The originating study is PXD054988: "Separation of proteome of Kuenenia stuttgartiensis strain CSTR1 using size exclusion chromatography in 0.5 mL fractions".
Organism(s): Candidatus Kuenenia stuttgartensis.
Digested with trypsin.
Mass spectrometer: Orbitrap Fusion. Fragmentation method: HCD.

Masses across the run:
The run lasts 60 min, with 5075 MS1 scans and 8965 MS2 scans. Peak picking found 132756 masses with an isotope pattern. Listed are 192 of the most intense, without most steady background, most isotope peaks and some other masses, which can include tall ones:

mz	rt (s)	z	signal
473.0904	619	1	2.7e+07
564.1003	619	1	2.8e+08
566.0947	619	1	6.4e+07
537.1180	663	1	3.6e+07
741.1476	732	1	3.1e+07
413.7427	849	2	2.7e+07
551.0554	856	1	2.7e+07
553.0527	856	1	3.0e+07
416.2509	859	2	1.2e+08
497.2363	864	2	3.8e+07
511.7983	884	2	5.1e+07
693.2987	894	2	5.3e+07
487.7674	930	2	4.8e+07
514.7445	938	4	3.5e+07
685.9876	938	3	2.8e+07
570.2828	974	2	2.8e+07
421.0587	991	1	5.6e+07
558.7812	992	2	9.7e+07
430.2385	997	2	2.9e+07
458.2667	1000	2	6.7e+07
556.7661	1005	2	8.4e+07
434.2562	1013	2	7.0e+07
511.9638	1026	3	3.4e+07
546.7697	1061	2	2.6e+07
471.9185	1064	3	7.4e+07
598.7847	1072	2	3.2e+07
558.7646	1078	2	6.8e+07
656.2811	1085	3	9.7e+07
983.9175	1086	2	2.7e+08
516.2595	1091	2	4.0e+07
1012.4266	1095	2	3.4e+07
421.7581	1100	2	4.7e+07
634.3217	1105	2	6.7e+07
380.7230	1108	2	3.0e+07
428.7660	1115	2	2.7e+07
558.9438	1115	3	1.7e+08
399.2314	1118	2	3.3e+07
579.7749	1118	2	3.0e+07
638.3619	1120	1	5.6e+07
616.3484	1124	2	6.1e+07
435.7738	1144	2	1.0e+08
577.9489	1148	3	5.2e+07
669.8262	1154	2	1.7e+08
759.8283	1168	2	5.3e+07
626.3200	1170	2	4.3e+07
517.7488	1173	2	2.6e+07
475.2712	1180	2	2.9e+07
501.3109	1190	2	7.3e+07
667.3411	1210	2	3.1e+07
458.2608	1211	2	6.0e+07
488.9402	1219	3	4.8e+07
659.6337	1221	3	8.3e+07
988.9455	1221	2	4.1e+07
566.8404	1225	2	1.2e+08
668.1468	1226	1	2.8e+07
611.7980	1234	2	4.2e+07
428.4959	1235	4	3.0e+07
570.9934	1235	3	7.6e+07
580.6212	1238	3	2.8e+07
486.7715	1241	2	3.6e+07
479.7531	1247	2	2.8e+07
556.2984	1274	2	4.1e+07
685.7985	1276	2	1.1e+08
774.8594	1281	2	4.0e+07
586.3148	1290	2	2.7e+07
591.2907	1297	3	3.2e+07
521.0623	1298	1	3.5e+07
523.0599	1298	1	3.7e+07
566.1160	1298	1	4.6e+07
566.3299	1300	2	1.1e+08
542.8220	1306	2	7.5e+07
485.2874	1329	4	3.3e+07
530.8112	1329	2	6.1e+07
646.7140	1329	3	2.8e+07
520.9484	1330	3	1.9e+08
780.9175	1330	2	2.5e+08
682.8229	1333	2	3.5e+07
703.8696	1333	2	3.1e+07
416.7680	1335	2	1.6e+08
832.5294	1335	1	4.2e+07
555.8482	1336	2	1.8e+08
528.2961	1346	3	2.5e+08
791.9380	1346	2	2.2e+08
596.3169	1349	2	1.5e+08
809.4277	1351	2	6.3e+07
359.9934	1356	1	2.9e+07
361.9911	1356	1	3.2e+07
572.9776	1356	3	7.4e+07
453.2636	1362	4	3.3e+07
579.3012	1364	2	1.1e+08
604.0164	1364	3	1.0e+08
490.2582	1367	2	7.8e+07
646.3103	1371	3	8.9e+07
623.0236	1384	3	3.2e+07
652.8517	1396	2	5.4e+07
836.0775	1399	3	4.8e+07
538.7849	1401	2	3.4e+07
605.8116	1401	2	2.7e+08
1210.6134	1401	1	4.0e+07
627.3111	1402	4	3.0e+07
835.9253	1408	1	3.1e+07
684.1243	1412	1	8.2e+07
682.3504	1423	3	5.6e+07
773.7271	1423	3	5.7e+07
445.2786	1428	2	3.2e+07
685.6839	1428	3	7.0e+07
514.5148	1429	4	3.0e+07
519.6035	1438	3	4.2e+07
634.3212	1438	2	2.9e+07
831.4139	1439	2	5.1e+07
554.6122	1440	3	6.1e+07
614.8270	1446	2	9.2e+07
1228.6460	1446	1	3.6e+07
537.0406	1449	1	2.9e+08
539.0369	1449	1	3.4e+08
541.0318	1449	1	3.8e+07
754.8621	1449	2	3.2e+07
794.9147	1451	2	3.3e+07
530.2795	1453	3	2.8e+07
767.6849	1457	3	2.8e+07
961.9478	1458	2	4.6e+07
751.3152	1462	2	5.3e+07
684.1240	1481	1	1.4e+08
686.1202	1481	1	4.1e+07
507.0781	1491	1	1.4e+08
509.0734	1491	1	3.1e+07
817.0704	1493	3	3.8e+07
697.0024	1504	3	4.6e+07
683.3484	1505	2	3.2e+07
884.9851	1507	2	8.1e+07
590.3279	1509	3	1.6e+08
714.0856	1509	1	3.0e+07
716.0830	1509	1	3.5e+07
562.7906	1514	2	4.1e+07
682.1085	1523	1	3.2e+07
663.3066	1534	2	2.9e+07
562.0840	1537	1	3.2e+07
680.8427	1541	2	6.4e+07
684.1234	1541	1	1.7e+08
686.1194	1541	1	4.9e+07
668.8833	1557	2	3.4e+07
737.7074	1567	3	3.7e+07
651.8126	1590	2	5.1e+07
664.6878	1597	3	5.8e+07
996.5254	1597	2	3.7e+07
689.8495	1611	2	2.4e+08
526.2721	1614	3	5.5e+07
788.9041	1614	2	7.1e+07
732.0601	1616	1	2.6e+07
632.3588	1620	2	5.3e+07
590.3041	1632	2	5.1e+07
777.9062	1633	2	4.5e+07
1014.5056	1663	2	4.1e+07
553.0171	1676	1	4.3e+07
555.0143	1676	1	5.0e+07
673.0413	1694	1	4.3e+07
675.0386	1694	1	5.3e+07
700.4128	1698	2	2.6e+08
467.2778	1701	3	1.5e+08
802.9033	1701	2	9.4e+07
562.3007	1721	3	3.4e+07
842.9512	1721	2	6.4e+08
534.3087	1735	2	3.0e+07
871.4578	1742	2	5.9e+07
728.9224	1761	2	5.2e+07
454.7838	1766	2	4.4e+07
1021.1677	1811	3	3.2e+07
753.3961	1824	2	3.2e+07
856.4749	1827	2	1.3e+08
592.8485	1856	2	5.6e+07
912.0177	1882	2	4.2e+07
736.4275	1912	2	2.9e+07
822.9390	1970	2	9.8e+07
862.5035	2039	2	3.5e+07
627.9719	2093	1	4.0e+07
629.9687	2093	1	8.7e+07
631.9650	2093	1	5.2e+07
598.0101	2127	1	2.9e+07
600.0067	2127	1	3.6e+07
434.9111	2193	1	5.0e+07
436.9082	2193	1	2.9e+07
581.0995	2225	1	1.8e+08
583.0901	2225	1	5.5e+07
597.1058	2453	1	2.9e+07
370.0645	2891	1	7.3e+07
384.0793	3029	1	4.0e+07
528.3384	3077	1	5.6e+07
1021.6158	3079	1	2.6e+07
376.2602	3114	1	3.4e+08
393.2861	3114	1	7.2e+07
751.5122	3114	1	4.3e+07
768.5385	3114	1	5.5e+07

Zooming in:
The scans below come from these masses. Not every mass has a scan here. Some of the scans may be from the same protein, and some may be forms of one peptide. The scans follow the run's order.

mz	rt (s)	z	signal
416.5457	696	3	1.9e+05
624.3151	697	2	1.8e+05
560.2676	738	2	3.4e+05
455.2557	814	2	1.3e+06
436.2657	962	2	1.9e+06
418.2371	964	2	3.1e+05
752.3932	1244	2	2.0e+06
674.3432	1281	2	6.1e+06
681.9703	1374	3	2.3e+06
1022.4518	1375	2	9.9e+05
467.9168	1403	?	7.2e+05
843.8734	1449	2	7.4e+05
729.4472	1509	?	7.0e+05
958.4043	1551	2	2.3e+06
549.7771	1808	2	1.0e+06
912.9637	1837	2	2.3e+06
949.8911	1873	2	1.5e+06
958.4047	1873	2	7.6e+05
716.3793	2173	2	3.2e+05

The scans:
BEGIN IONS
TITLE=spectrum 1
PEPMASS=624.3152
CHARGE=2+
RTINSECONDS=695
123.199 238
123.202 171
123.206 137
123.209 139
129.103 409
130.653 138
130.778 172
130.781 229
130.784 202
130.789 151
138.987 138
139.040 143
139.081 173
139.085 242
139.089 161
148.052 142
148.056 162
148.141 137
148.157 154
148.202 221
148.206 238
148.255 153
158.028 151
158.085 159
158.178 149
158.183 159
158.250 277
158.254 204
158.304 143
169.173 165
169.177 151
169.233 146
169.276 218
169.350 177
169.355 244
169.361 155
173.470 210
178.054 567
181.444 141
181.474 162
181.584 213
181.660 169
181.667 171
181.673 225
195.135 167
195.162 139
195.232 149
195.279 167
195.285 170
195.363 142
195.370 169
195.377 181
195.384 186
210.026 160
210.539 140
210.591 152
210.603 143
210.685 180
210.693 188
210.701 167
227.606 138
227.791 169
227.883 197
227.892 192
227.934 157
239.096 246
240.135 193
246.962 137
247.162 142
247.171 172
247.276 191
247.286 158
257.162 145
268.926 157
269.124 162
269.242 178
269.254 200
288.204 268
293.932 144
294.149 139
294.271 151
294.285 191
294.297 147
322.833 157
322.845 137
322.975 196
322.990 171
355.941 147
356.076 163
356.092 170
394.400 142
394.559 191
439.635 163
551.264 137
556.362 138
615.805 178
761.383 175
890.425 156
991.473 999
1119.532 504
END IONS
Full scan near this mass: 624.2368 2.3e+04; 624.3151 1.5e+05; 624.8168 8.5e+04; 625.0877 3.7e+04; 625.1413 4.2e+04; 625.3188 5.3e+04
Fragment annotation:
b(2)-NH3: 240.135
b(2): 257.162
y(2): 288.204
y(9)-H2O^2: 551.264
precursor-NH3^2: 615.805
y(6): 761.383
y(7): 890.425
y(8): 991.473
y(9): 1119.532
Call: KQTEENTEIR
Conf.: very likely, 90%

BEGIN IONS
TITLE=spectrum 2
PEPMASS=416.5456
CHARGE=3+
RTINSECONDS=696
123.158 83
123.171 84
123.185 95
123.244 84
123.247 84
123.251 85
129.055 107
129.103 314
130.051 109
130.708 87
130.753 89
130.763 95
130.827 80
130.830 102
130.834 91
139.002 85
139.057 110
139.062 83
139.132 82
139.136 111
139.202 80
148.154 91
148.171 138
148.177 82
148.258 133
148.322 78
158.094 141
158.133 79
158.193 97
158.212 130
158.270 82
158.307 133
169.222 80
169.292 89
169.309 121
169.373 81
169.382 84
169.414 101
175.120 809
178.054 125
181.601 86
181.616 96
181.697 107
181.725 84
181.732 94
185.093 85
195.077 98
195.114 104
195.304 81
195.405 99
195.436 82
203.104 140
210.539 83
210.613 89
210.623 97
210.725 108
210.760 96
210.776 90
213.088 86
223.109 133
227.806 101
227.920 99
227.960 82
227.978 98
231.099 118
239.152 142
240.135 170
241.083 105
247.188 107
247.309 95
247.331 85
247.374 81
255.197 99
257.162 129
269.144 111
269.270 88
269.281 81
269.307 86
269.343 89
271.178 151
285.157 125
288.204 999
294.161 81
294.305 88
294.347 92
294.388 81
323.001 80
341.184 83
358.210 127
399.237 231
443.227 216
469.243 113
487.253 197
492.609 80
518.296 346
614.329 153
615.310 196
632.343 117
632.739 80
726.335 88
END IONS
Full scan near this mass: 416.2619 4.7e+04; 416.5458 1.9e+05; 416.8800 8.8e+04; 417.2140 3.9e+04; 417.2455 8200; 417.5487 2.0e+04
Fragment annotation:
y(1)-NH3: 158.094
y(1): 175.120
b(2)-H2O: 239.152
b(2)-NH3: 240.135
b(2): 257.162
y(2)-NH3: 271.178
y(2): 288.204
b(3)-NH3: 341.184
b(3): 358.210
y(3)-H2O: 399.237
b(4)-H2O: 469.243
b(4): 487.253
y(4): 518.296
y(5)-H2O: 614.329
y(5)-NH3: 615.310
y(5): 632.343
Call: KQTEENTEIR
Conf.: near certain, 99%

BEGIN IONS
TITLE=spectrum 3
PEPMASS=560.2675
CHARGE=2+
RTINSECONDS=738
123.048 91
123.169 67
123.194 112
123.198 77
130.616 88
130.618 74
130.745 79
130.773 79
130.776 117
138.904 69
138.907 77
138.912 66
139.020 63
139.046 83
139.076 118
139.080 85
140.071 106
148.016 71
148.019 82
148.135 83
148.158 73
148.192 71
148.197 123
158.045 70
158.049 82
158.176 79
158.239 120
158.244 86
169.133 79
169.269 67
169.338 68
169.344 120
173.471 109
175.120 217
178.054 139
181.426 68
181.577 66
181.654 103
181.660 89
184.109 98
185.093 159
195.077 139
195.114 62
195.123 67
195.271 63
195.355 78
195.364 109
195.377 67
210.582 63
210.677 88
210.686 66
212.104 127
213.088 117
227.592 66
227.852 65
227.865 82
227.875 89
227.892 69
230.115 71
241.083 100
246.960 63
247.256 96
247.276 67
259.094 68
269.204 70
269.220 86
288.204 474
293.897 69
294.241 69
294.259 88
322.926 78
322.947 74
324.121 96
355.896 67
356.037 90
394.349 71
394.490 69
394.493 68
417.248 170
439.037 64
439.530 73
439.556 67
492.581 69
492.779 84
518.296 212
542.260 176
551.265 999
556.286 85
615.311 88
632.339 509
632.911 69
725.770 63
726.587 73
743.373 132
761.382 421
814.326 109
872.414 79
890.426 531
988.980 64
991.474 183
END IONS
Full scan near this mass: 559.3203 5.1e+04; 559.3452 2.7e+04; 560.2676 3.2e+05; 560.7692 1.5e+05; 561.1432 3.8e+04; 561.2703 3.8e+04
Against scan 2, the neutral mass is about 128.09 Da lighter. Shared peaks include scan 2's y(1), y(2), y(4) and y(5). Shifted by that mass: that scan's b(3) to 230.115 (b(2) here).
Fragment annotation:
y(1): 175.120
b(2)-H2O: 212.104
b(2)-NH3: 213.088
b(2): 230.115
y(2): 288.204
y(3): 417.248
y(4): 518.296
precursor-H2O^2: 551.265
y(5)-NH3: 615.311
y(5): 632.339
y(6)-H2O: 743.373
y(6): 761.382
b(7)-H2O: 814.326
y(7)-H2O: 872.414
y(7): 890.426
y(8): 991.474
Call: QTEENTEIR
Conf.: near certain, 99%

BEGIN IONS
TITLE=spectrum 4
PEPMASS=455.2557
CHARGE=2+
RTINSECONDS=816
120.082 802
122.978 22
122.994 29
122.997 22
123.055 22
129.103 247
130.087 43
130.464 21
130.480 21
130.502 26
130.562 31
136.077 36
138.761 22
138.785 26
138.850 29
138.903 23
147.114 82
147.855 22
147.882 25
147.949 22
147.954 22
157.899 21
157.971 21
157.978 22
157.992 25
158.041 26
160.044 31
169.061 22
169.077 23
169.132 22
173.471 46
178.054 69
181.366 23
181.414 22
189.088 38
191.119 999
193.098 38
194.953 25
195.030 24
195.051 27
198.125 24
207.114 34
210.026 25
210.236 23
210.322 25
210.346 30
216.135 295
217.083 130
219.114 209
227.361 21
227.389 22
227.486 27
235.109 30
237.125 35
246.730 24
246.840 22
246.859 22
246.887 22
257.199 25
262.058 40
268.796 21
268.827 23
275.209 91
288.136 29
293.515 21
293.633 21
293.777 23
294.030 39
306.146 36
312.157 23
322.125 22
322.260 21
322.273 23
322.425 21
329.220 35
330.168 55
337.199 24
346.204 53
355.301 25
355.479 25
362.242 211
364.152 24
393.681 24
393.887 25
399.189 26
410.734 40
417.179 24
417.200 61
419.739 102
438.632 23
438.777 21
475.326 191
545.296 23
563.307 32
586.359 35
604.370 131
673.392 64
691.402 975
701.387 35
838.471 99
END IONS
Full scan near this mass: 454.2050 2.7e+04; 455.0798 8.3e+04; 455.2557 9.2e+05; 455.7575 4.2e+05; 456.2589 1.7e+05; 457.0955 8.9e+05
Fragment annotation:
immonium F: 120.082
y(1)-H2O: 129.103
y(1)-NH3: 130.087
y(1): 147.114
int. SE-CO: 189.088
a(2): 191.119
int. SK-H2O: 198.125
int. FS-CO: 207.114
int. SK: 216.135
int. SE: 217.083
b(2): 219.114
int. FS: 235.109
y(2)-H2O: 257.199
y(2): 275.209
b(3)-H2O: 288.136
b(3): 306.146
int. SEI-H2O: 312.157
int. ISK: 329.220
int. SEI: 330.168
y(6)-H2O^2: 337.199
y(6)^2: 346.204
y(3): 362.242
int. FSE: 364.152
y(7)-H2O^2: 410.734
b(4)-H2O: 417.179
int. SEIS: 417.200
y(7)^2: 419.739
y(4): 475.326
y(5)-H2O: 586.359
y(5): 604.370
y(6)-H2O: 673.392
y(6): 691.402
y(7): 838.471
Call: AFSEISKK
Conf.: near certain, 99%

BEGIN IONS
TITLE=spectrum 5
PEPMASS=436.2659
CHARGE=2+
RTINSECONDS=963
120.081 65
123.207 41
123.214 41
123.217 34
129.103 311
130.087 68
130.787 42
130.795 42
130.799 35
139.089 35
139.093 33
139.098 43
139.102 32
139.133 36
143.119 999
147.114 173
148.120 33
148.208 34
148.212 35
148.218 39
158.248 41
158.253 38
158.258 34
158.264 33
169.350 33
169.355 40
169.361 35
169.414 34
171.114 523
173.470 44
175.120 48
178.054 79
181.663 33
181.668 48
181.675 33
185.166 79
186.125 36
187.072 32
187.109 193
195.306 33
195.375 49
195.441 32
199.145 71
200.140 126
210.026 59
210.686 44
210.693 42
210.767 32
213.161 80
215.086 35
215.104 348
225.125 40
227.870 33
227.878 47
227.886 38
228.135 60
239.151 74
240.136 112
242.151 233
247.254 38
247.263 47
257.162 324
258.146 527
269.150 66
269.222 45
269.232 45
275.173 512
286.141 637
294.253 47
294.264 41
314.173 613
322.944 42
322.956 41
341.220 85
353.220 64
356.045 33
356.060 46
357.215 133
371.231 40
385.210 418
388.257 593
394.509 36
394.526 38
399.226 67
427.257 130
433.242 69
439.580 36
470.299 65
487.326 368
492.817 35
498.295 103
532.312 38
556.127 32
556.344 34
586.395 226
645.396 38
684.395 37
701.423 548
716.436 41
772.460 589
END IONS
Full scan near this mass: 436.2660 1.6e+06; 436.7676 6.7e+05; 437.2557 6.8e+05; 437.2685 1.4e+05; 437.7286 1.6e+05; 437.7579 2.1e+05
Fragment annotation:
y(1)-H2O: 129.103
y(1)-NH3: 130.087
a(2): 143.119
y(1): 147.114
b(2): 171.114
int. VI-CO: 185.166
int. AD: 187.072
int. DV-CO: 187.109
int. VV: 199.145
int. VI: 213.161
int. DV: 215.104
int. IQ: 242.151
y(2)-H2O: 257.162
a(3): 258.146
y(2): 275.173
b(3): 286.141
int. DVV: 314.173
int. VIQ: 341.220
a(4): 357.215
y(3)-NH3: 371.231
b(4): 385.210
y(3): 388.257
int. DVVI: 427.257
y(4)-NH3: 470.299
y(4): 487.326
y(5): 586.395
y(6)-NH3: 684.395
y(6): 701.423
y(7): 772.460
Call: VADVVIQK
Conf.: near certain, 99%

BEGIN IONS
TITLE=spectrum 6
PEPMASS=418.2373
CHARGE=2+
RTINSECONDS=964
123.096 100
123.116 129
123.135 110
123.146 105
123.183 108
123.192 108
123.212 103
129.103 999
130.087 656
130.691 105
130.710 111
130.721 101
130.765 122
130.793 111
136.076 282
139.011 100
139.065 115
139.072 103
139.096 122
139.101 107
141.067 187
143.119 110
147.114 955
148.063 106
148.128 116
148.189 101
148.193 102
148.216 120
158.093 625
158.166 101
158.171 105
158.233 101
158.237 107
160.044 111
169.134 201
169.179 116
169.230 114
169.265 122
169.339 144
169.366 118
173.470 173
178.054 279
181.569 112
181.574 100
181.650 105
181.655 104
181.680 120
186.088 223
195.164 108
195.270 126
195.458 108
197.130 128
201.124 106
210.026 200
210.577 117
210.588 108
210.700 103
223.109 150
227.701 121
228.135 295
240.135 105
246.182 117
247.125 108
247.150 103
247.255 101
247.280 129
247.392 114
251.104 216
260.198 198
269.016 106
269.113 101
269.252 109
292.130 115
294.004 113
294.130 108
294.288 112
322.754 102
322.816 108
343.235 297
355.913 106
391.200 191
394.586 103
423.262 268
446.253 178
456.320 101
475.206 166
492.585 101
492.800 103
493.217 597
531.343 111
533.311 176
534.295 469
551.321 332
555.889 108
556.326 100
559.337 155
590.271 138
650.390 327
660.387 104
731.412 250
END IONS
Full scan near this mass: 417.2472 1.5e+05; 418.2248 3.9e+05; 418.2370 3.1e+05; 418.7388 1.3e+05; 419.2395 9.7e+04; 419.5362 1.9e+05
Fragment annotation:
y(1)-H2O: 129.103
y(1)-NH3: 130.087
immonium Y: 136.076
y(1): 147.114
a(2): 158.093
b(2): 186.088
y(2): 260.198
int. VQY: 391.200
y(3): 423.262
y(4)-H2O: 533.311
y(4)-NH3: 534.295
y(4): 551.321
y(5): 650.390
Call: NAVQYIK
Conf.: near certain, 98%

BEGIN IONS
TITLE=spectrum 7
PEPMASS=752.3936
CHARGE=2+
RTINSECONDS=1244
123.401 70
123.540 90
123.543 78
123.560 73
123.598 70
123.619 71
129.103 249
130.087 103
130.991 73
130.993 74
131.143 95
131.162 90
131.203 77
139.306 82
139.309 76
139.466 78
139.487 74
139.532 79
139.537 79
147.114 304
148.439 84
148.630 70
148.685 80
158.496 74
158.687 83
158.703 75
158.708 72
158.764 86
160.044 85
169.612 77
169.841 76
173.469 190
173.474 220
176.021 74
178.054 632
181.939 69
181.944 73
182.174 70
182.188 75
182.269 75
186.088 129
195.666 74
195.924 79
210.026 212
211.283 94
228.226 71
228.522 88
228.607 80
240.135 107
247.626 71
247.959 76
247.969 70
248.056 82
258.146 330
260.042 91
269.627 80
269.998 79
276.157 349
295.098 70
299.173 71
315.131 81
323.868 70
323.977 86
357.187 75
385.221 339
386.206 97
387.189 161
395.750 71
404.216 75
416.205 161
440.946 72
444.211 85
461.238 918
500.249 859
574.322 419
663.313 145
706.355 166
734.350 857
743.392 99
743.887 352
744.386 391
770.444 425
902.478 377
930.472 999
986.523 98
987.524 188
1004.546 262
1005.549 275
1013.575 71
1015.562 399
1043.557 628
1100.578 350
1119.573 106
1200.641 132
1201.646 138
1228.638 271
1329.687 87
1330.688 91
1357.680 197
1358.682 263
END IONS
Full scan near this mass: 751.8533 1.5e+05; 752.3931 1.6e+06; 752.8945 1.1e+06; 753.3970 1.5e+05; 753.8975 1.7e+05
Fragment annotation:
y(1)-H2O: 129.103
y(1)-NH3: 130.087
y(1): 147.114
int. GQ: 186.088
y(2)-H2O: 258.146
y(2): 276.157
int. IGQ: 299.173
int. GQE: 315.131
b(3): 385.221
y(3)-H2O: 386.206
y(3)-NH3: 387.189
y(3): 404.216
b(7)^2: 416.205
y(4)-NH3: 444.211
y(4): 461.238
b(4): 500.249
y(5): 574.322
b(5): 663.313
a(6): 706.355
b(6): 734.350
precursor-H2O^2: 743.392
precursor-NH3^2: 743.887
precursor-NH3^2 13C: 744.386
y(7): 770.444
a(8): 902.478
b(8): 930.472
y(9)-NH3: 987.524
y(9): 1004.546
y(9) 13C: 1005.549
a(9): 1015.562
b(9): 1043.557
b(10): 1100.578
y(10): 1119.573
a(11): 1200.641
a(11) 13C: 1201.646
b(11): 1228.638
a(12): 1329.687
a(12) 13C: 1330.688
b(12): 1357.680
b(12) 13C: 1358.682
Call: RIDDYAPVIGQEK
Conf.: near certain, 99%

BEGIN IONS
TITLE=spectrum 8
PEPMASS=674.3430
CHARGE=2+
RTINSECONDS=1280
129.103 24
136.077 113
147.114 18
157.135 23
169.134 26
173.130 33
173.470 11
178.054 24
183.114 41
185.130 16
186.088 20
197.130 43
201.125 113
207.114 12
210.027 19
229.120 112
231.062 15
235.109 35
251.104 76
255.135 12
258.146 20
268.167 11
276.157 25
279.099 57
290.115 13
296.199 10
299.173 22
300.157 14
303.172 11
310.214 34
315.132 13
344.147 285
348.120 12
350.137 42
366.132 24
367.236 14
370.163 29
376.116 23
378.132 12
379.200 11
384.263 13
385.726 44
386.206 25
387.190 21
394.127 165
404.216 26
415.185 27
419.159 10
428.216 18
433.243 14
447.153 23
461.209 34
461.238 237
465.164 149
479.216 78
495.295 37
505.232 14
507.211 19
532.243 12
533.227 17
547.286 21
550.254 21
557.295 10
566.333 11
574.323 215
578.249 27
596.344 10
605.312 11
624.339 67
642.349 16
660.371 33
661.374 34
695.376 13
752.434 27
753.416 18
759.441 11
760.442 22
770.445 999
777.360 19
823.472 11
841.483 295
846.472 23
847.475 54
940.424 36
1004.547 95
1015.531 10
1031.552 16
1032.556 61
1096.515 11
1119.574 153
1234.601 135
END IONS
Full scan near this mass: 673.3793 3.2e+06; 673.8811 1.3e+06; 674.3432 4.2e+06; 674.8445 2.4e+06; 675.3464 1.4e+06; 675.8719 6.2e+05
Compared with scan 7, the neutral mass is about 156.10 Da lighter. Recurring here: that scan's y(1), y(2), y(3), y(4), y(5), y(7), y(9) and y(10). Moved by the same mass: scan 7's b(3) to 229.120 (b(2) here), b(4) to 344.147 (b(3) here), b(5) to 507.211 (b(4) here), b(6) to 578.249 (b(5) here).
Fragment annotation:
y(1)-H2O: 129.103
immonium Y: 136.077
y(1): 147.114
int. PV-CO: 169.134
int. GQ: 186.088
int. PV: 197.130
a(2): 201.125
int. YA-CO: 207.114
b(2): 229.120
int. DD: 231.062
int. YA: 235.109
int. DY-CO: 251.104
y(2)-H2O: 258.146
int. APV: 268.167
y(2): 276.157
int. DY: 279.099
int. IGQ: 299.173
int. PVI: 310.214
int. GQE: 315.132
b(3): 344.147
int. DYA: 350.137
int. PVIG: 367.236
y(7)^2: 385.726
y(3)-H2O: 386.206
y(3)-NH3: 387.190
int. DDY: 394.127
y(3): 404.216
int. IGQE: 428.216
y(4): 461.238
int. DDYA: 465.164
a(4): 479.216
int. PVIGQ: 495.295
b(4): 507.211
a(5): 550.254
y(5)-NH3: 557.295
y(5): 574.323
b(5): 578.249
int. PVIGQE: 624.339
y(7)-H2O: 752.434
y(7)-NH3: 753.416
y(7): 770.445
y(8)-H2O: 823.472
y(8): 841.483
y(9): 1004.547
y(10): 1119.574
y(11): 1234.601
Call: IDDYAPVIGQEK
Conf.: near certain, 99%

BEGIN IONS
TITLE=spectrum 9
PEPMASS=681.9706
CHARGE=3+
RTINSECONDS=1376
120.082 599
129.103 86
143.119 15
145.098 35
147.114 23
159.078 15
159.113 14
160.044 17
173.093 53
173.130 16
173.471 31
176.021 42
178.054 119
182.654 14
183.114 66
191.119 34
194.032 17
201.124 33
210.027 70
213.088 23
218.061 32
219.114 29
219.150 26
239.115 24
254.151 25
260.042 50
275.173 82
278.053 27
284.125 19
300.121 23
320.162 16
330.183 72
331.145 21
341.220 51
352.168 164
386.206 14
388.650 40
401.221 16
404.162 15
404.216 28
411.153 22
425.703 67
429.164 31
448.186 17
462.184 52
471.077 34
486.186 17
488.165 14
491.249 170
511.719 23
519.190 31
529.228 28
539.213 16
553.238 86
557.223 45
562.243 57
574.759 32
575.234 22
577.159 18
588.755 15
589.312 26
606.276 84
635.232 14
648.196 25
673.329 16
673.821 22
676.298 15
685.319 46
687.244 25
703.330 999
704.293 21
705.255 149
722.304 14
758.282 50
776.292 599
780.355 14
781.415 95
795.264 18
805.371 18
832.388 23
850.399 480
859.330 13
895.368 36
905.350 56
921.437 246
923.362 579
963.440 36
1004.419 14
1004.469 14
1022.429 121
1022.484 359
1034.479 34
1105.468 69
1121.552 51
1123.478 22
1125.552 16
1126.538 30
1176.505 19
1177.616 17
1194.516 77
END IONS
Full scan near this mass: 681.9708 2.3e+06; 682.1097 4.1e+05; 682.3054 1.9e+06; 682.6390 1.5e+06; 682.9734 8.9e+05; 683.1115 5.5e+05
Fragment annotation:
immonium F: 120.082
y(1)-H2O: 129.103
int. TA-CO: 145.098
y(1): 147.114
int. TA: 173.093
int. AF-CO: 191.119
y(2)-NH3: 201.124
int. PD: 213.088
int. AF: 219.114
y(3): 275.173
int. PDS: 300.121
int. TAF: 320.162
y(7)^2: 352.168
y(4)-H2O: 386.206
b(7)^2: 388.650
b(3): 404.162
y(4): 404.216
y(8)^2: 425.703
int. PDSE: 429.164
b(8)^2: 462.184
int. PDSEG: 486.186
y(5): 491.249
b(9)^2: 511.719
b(4): 519.190
b(10)-H2O^2: 553.238
int. PDSEGA: 557.223
b(10)^2: 562.243
b(11)-H2O^2: 588.755
y(6): 606.276
precursor-NH3^3: 676.298
y(7)-H2O: 685.319
b(6)-H2O: 687.244
y(7): 703.330
b(6): 705.255
b(7)-H2O: 758.282
b(7): 776.292
y(8)-H2O: 832.388
y(8): 850.399
a(8): 895.368
b(8)-H2O: 905.350
y(9): 921.437
b(8): 923.362
b(9)-H2O: 1004.419
y(10)-H2O: 1004.469
b(9): 1022.429
y(10): 1022.484
b(10)-H2O: 1105.468
y(11): 1121.552
b(10): 1123.478
b(11)-H2O: 1176.505
b(11): 1194.516
Call: KC(+57.02)DDGEAFVTAFPDSEGAK
Conf.: near certain, 99%

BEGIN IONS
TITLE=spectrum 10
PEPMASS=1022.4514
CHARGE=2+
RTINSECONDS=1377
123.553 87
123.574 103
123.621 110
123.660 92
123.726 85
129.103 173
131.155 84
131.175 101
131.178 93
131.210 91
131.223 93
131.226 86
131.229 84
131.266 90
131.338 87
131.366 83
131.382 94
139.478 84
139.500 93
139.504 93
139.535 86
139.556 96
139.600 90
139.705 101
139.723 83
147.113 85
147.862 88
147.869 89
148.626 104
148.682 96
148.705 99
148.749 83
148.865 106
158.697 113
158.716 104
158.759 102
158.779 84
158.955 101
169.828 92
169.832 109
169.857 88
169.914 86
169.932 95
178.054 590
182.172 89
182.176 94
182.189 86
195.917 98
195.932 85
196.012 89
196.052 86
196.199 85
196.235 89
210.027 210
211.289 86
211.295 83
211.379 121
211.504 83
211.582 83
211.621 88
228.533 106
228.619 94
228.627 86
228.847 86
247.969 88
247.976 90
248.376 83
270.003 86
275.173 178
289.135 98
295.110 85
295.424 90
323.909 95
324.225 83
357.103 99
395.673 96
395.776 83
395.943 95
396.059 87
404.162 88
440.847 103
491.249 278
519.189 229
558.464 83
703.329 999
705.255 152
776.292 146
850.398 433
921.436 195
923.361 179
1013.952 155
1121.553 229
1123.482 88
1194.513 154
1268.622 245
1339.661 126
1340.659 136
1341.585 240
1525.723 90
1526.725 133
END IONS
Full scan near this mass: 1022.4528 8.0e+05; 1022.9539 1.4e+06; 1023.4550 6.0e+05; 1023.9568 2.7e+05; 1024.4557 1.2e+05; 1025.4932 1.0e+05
Same neutral mass as scan 9, at another charge and at about the same time. Shared peaks include that scan's b(11), y(1), y(3), y(5), y(7), y(8), y(9) and y(11).
Fragment annotation:
y(1)-H2O: 129.103
y(1): 147.113
y(3): 275.173
b(2): 289.135
b(3): 404.162
y(5): 491.249
b(4): 519.189
y(7): 703.329
b(6): 705.255
b(7): 776.292
y(8): 850.398
y(9): 921.436
b(8): 923.361
precursor-NH3^2: 1013.952
y(11): 1121.553
b(10): 1123.482
b(11): 1194.513
y(12): 1268.622
y(13): 1339.661
y(13) 13C: 1340.659
b(12): 1341.585
y(15): 1525.723
y(15) 13C: 1526.725
Call: KC(+57.02)DDGEAFVTAFPDSEGAK
Conf.: near certain, 99%

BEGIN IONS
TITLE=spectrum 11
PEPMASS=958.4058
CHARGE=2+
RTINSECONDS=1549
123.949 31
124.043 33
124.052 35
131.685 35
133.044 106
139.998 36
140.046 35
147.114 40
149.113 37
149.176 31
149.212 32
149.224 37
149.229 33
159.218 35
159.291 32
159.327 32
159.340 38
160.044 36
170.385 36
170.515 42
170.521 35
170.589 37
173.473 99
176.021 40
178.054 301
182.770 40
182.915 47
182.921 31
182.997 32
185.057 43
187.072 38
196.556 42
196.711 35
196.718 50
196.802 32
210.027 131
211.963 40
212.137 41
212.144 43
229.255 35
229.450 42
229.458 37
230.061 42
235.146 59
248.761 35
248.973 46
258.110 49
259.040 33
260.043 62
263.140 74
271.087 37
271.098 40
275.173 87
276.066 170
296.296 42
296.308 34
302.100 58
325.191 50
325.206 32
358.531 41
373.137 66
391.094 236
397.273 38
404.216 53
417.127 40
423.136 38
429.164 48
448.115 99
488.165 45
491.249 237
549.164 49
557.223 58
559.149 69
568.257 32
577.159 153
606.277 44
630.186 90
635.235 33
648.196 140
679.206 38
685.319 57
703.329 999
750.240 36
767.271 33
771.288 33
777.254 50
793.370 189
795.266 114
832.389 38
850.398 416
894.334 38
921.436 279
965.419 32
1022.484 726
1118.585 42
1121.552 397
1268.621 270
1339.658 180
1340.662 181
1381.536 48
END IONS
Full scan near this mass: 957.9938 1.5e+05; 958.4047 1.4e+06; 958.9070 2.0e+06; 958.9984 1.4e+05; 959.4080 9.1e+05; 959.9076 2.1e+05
Compared with scan 10, the neutral mass is about 128.09 Da lighter. Shared peaks include scan 10's y(3), y(5), y(7), y(8), y(9), y(11), y(12) and y(13). Moved by the same mass: scan 10's b(3) to 276.066 (b(2) here), b(4) to 391.094 (b(3) here), b(6) to 577.159 (b(5) here), b(7) to 648.196 (b(6) here), b(8) to 795.266 (b(7) here).
Fragment annotation:
a(1): 133.044
y(1): 147.114
int. GE: 187.072
int. GEA: 258.110
y(3): 275.173
b(2): 276.066
int. DGE: 302.100
int. DGEA: 373.137
b(3): 391.094
y(4): 404.216
int. DDGE: 417.127
int. PDSE: 429.164
b(4): 448.115
y(5): 491.249
a(5): 549.164
int. PDSEGA: 557.223
b(5)-H2O: 559.149
b(5): 577.159
y(6): 606.277
b(6)-H2O: 630.186
b(6): 648.196
y(7)-H2O: 685.319
y(7): 703.329
a(7): 767.271
b(7)-H2O: 777.254
b(7): 795.266
y(8)-H2O: 832.389
y(8): 850.398
b(8): 894.334
y(9): 921.436
y(10): 1022.484
y(11): 1121.552
y(12): 1268.621
y(13): 1339.658
y(13) 13C: 1340.662
Call: C(+57.02)DDGEAFVTAFPDSEGAK
Conf.: near certain, 99%

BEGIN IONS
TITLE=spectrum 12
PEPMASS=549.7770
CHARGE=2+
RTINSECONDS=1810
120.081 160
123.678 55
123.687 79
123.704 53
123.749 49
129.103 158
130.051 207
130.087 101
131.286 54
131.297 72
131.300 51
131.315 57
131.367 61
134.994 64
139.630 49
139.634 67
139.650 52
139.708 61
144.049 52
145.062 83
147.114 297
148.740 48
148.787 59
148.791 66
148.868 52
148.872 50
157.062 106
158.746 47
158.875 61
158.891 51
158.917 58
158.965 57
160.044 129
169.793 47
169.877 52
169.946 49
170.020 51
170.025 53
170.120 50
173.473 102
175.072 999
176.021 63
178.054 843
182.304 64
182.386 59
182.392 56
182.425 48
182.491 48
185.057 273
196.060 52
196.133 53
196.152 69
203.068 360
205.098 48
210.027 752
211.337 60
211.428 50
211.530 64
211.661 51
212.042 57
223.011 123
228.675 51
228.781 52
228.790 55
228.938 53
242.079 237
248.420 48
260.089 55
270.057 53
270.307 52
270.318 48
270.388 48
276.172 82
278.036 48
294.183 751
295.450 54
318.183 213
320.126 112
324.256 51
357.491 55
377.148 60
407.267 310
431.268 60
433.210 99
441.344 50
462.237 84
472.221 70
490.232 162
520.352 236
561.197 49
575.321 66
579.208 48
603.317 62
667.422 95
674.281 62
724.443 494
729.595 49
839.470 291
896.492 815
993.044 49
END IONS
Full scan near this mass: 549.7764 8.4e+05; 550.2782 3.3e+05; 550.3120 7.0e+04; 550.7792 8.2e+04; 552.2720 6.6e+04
Fragment annotation:
immonium F: 120.081
y(1)-H2O: 129.103
y(1)-NH3: 130.087
int. SG: 145.062
y(1): 147.114
a(2): 175.072
b(2)-H2O: 185.057
b(2): 203.068
int. GF: 205.098
b(3)-H2O: 242.079
b(3): 260.089
y(2)-H2O: 276.172
y(2): 294.183
int. GFL: 318.183
int. DGF: 320.126
int. GDGF: 377.148
y(3): 407.267
int. GFLI: 431.268
int. DGFL: 433.210
y(4): 520.352
b(6)-H2O: 561.197
b(6): 579.208
y(5): 667.422
b(7)-H2O: 674.281
y(6): 724.443
y(7): 839.470
y(8): 896.492
Call: DSGDGFLIFK
Conf.: near certain, 99%

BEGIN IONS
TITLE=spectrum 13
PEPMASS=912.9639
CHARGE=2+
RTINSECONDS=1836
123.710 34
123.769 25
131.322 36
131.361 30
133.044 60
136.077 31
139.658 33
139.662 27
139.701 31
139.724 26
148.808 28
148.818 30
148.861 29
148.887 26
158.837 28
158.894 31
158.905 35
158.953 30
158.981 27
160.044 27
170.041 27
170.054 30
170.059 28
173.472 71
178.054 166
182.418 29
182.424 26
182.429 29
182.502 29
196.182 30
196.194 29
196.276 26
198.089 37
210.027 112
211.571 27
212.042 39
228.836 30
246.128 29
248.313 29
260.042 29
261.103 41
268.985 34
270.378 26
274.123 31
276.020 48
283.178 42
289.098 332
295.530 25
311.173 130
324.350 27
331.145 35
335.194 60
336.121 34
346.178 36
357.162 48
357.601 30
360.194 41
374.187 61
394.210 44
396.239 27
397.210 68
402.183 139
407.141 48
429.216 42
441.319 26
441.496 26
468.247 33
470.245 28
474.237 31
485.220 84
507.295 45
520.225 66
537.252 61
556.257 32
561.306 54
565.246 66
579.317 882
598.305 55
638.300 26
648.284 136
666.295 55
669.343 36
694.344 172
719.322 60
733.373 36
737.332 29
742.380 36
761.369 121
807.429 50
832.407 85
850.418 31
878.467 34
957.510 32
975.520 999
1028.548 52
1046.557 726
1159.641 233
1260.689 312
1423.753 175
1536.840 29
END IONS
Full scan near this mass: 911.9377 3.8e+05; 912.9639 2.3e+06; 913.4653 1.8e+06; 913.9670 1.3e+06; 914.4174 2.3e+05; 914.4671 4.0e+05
Fragment annotation:
immonium C(cam): 133.044
immonium Y: 136.077
int. C(+57.02)L-CO: 246.128
a(3): 261.103
int. C(+57.02)L: 274.123
b(3): 289.098
int. GC(+57.02)L: 331.145
y(3): 335.194
int. PFT: 346.178
a(4): 374.187
int. PAID: 397.210
b(4): 402.183
a(5): 537.252
y(5)-H2O: 561.306
b(5): 565.246
y(5): 579.317
a(6): 638.300
b(6)-H2O: 648.284
b(6): 666.295
y(6): 694.344
b(7)-H2O: 761.369
y(7): 807.429
b(8)-H2O: 832.407
b(8): 850.418
y(8): 878.467
y(9)-H2O: 957.510
y(9): 975.520
y(10)-H2O: 1028.548
y(10): 1046.557
y(11): 1159.641
y(12): 1260.689
y(13): 1423.753
y(14): 1536.840
Call: AGC(+57.02)LYTIAPAIDPFTSK
Conf.: near certain, 99%

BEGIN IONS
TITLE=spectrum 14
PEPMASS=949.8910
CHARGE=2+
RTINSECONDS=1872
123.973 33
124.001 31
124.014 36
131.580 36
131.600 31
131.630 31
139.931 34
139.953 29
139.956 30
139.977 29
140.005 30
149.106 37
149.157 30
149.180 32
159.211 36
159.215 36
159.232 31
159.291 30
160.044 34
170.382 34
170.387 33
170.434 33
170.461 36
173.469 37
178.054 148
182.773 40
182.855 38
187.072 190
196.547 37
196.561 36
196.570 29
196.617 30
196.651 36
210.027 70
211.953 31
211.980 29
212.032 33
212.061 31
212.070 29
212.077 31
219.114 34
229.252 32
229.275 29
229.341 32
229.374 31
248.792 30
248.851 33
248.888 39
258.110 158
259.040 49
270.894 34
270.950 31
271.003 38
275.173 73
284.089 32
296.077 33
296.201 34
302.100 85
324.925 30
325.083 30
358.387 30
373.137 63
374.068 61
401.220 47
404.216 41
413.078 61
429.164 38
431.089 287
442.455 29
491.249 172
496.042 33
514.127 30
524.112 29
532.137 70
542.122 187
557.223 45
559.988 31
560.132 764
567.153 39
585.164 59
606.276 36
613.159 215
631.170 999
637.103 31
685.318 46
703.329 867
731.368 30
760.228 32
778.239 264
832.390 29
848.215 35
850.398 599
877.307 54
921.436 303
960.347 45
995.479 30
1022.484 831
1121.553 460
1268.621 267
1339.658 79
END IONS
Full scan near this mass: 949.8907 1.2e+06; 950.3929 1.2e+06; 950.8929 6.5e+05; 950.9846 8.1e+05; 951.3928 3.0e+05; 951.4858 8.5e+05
Relative to scan 11, the neutral mass is about 17.03 Da lighter. Shared peaks include scan 11's y(6), y(7), y(8), y(9), y(10), y(11), y(12) and y(13). Shifted by that mass: that scan's b(2) to 259.040, b(3) to 374.068, b(4) to 431.089, b(5) to 560.132, b(6) to 631.170.
Fragment annotation:
int. GE: 187.072
int. AF: 219.114
int. GEA: 258.110
b(2): 259.040
y(3): 275.173
int. DGE-H2O: 284.089
int. DGE: 302.100
int. DGEA: 373.137
b(3): 374.068
y(4): 404.216
b(4)-H2O: 413.078
int. PDSE: 429.164
b(4): 431.089
y(5): 491.249
a(5): 532.137
b(5)-H2O: 542.122
int. PDSEGA: 557.223
b(5): 560.132
y(6): 606.276
b(6)-H2O: 613.159
b(6): 631.170
y(7)-H2O: 685.318
y(7): 703.329
b(7)-H2O: 760.228
b(7): 778.239
y(8)-H2O: 832.390
y(8): 850.398
b(8): 877.307
y(9): 921.436
b(9)-H2O: 960.347
y(10): 1022.484
y(11): 1121.553
y(12): 1268.621
y(13): 1339.658
Call: C(+39.99)DDGEAFVTAFPDSEGAK
Conf.: likely, 75%

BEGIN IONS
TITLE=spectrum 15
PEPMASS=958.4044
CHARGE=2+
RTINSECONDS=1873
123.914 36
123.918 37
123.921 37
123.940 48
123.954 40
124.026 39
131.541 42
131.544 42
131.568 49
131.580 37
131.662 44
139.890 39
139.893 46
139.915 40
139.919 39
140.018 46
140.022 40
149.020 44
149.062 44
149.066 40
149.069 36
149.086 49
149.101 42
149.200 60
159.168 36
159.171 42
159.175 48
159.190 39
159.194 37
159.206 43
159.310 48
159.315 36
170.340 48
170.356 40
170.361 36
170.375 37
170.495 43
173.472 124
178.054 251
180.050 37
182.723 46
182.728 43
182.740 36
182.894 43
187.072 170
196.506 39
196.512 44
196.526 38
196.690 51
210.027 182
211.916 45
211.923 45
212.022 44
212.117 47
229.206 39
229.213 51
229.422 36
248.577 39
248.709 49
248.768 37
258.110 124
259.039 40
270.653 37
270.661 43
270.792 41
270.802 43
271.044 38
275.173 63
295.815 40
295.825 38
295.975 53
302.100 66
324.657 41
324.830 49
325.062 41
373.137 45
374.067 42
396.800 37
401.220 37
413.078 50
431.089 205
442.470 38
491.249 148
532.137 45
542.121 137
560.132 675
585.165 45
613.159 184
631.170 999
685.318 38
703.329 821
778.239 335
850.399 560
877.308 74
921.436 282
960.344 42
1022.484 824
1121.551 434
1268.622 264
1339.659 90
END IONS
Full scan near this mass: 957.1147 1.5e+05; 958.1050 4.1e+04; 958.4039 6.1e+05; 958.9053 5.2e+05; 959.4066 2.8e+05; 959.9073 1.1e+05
Same precursor as scan 11, but 5 min later. Shared peaks include that scan's y(5), y(7), y(8), y(9), y(10), y(11), y(12) and y(13).
Fragment annotation:
int. GEA: 258.110
y(3): 275.173
int. DGE: 302.100
int. DGEA: 373.137
y(5): 491.249
y(7)-H2O: 685.318
y(7): 703.329
y(8): 850.399
y(9): 921.436
y(10): 1022.484
y(11): 1121.551
y(12): 1268.622
y(13): 1339.659
Call: C(+57.02)DDGEAFVTAFPDSEGAK
Conf.: near certain, 99%

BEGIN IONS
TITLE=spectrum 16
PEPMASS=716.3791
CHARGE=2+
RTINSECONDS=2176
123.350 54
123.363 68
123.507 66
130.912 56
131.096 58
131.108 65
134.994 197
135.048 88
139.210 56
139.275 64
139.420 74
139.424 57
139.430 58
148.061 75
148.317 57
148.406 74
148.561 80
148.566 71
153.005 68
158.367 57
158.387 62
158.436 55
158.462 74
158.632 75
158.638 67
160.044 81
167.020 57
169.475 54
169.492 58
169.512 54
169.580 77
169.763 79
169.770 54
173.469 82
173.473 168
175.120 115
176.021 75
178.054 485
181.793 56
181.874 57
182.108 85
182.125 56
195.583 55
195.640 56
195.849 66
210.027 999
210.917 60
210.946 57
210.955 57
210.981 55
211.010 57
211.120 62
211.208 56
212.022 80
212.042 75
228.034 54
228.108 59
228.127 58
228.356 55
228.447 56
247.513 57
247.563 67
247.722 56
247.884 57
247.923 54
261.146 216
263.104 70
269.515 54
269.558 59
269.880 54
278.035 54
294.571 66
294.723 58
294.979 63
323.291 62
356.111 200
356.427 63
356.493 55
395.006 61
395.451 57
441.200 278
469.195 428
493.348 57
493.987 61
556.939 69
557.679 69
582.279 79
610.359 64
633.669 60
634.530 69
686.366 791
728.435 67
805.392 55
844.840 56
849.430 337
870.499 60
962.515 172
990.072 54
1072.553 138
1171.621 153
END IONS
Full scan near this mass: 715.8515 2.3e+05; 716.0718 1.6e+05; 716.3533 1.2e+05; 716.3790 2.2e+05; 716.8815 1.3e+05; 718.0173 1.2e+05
Fragment annotation:
y(1): 148.061
y(2): 261.146
b(2): 263.104
b(6): 805.392
y(8): 870.499
b(9): 1072.553
b(10): 1171.621
Call: FDLWKDPLGVLE
Conf.: likely, 80%

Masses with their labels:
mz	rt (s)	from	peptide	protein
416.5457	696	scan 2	KQTEENTEIR	Iron-sulfur cluster carrier protein (A0A2C9CGY8)
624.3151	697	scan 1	KQTEENTEIR	Iron-sulfur cluster carrier protein (A0A2C9CGY8)
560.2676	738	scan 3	QTEENTEIR	Iron-sulfur cluster carrier protein (A0A2C9CGY8)
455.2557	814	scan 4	AFSEISKK	Iron-sulfur cluster carrier protein (A0A2C9CGY8)
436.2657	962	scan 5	VADVVIQK	treT
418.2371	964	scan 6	NAVQYIK	purQ
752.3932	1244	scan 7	RIDDYAPVIGQEK	treT
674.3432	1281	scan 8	IDDYAPVIGQEK	treT
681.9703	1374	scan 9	KC(+57.02)DDGEAFVTAFPDSEGAK	Iron-sulfur cluster carrier protein (A0A2C9CGY8)
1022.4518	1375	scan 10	KC(+57.02)DDGEAFVTAFPDSEGAK	Iron-sulfur cluster carrier protein (A0A2C9CGY8)
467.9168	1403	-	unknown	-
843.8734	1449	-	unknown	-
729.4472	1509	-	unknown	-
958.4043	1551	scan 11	C(+57.02)DDGEAFVTAFPDSEGAK	Iron-sulfur cluster carrier protein (A0A2C9CGY8)
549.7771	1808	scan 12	DSGDGFLIFK	purQ
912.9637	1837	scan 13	AGC(+57.02)LYTIAPAIDPFTSK	treT
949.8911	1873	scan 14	C(+39.99)DDGEAFVTAFPDSEGAK (uncertain)	Iron-sulfur cluster carrier protein (A0A2C9CGY8), if the peptide is right
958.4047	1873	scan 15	C(+57.02)DDGEAFVTAFPDSEGAK	Iron-sulfur cluster carrier protein (A0A2C9CGY8)
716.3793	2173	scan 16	FDLWKDPLGVLE (uncertain)	treT, if the peptide is right

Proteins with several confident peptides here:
- Scans 1, 2, 3, 4, 9, 10, 11 and 15: 5 peptides of Iron-sulfur cluster carrier protein (parA_4, A0A2C9CGY8, Kuenenia stuttgartiensis). These scans cover residues 256-282 and 289-298 of its 317 residues. Scan 14 may belong here too.
- Scans 5, 7, 8 and 13: 4 peptides of Trehalose synthase (treT, A0A6G7GT72, Kuenenia stuttgartiensis). These scans cover residues 11-23, 188-204 and 310-317 of its 423 residues. Scan 16 may belong here too.
- Scans 6 and 12: 2 peptides of Phosphoribosylformylglycinamidine synthase subunit PurQ (purQ, Q1Q6R2, Kuenenia stuttgartiensis). These scans cover residues 242-258 of its 261 residues.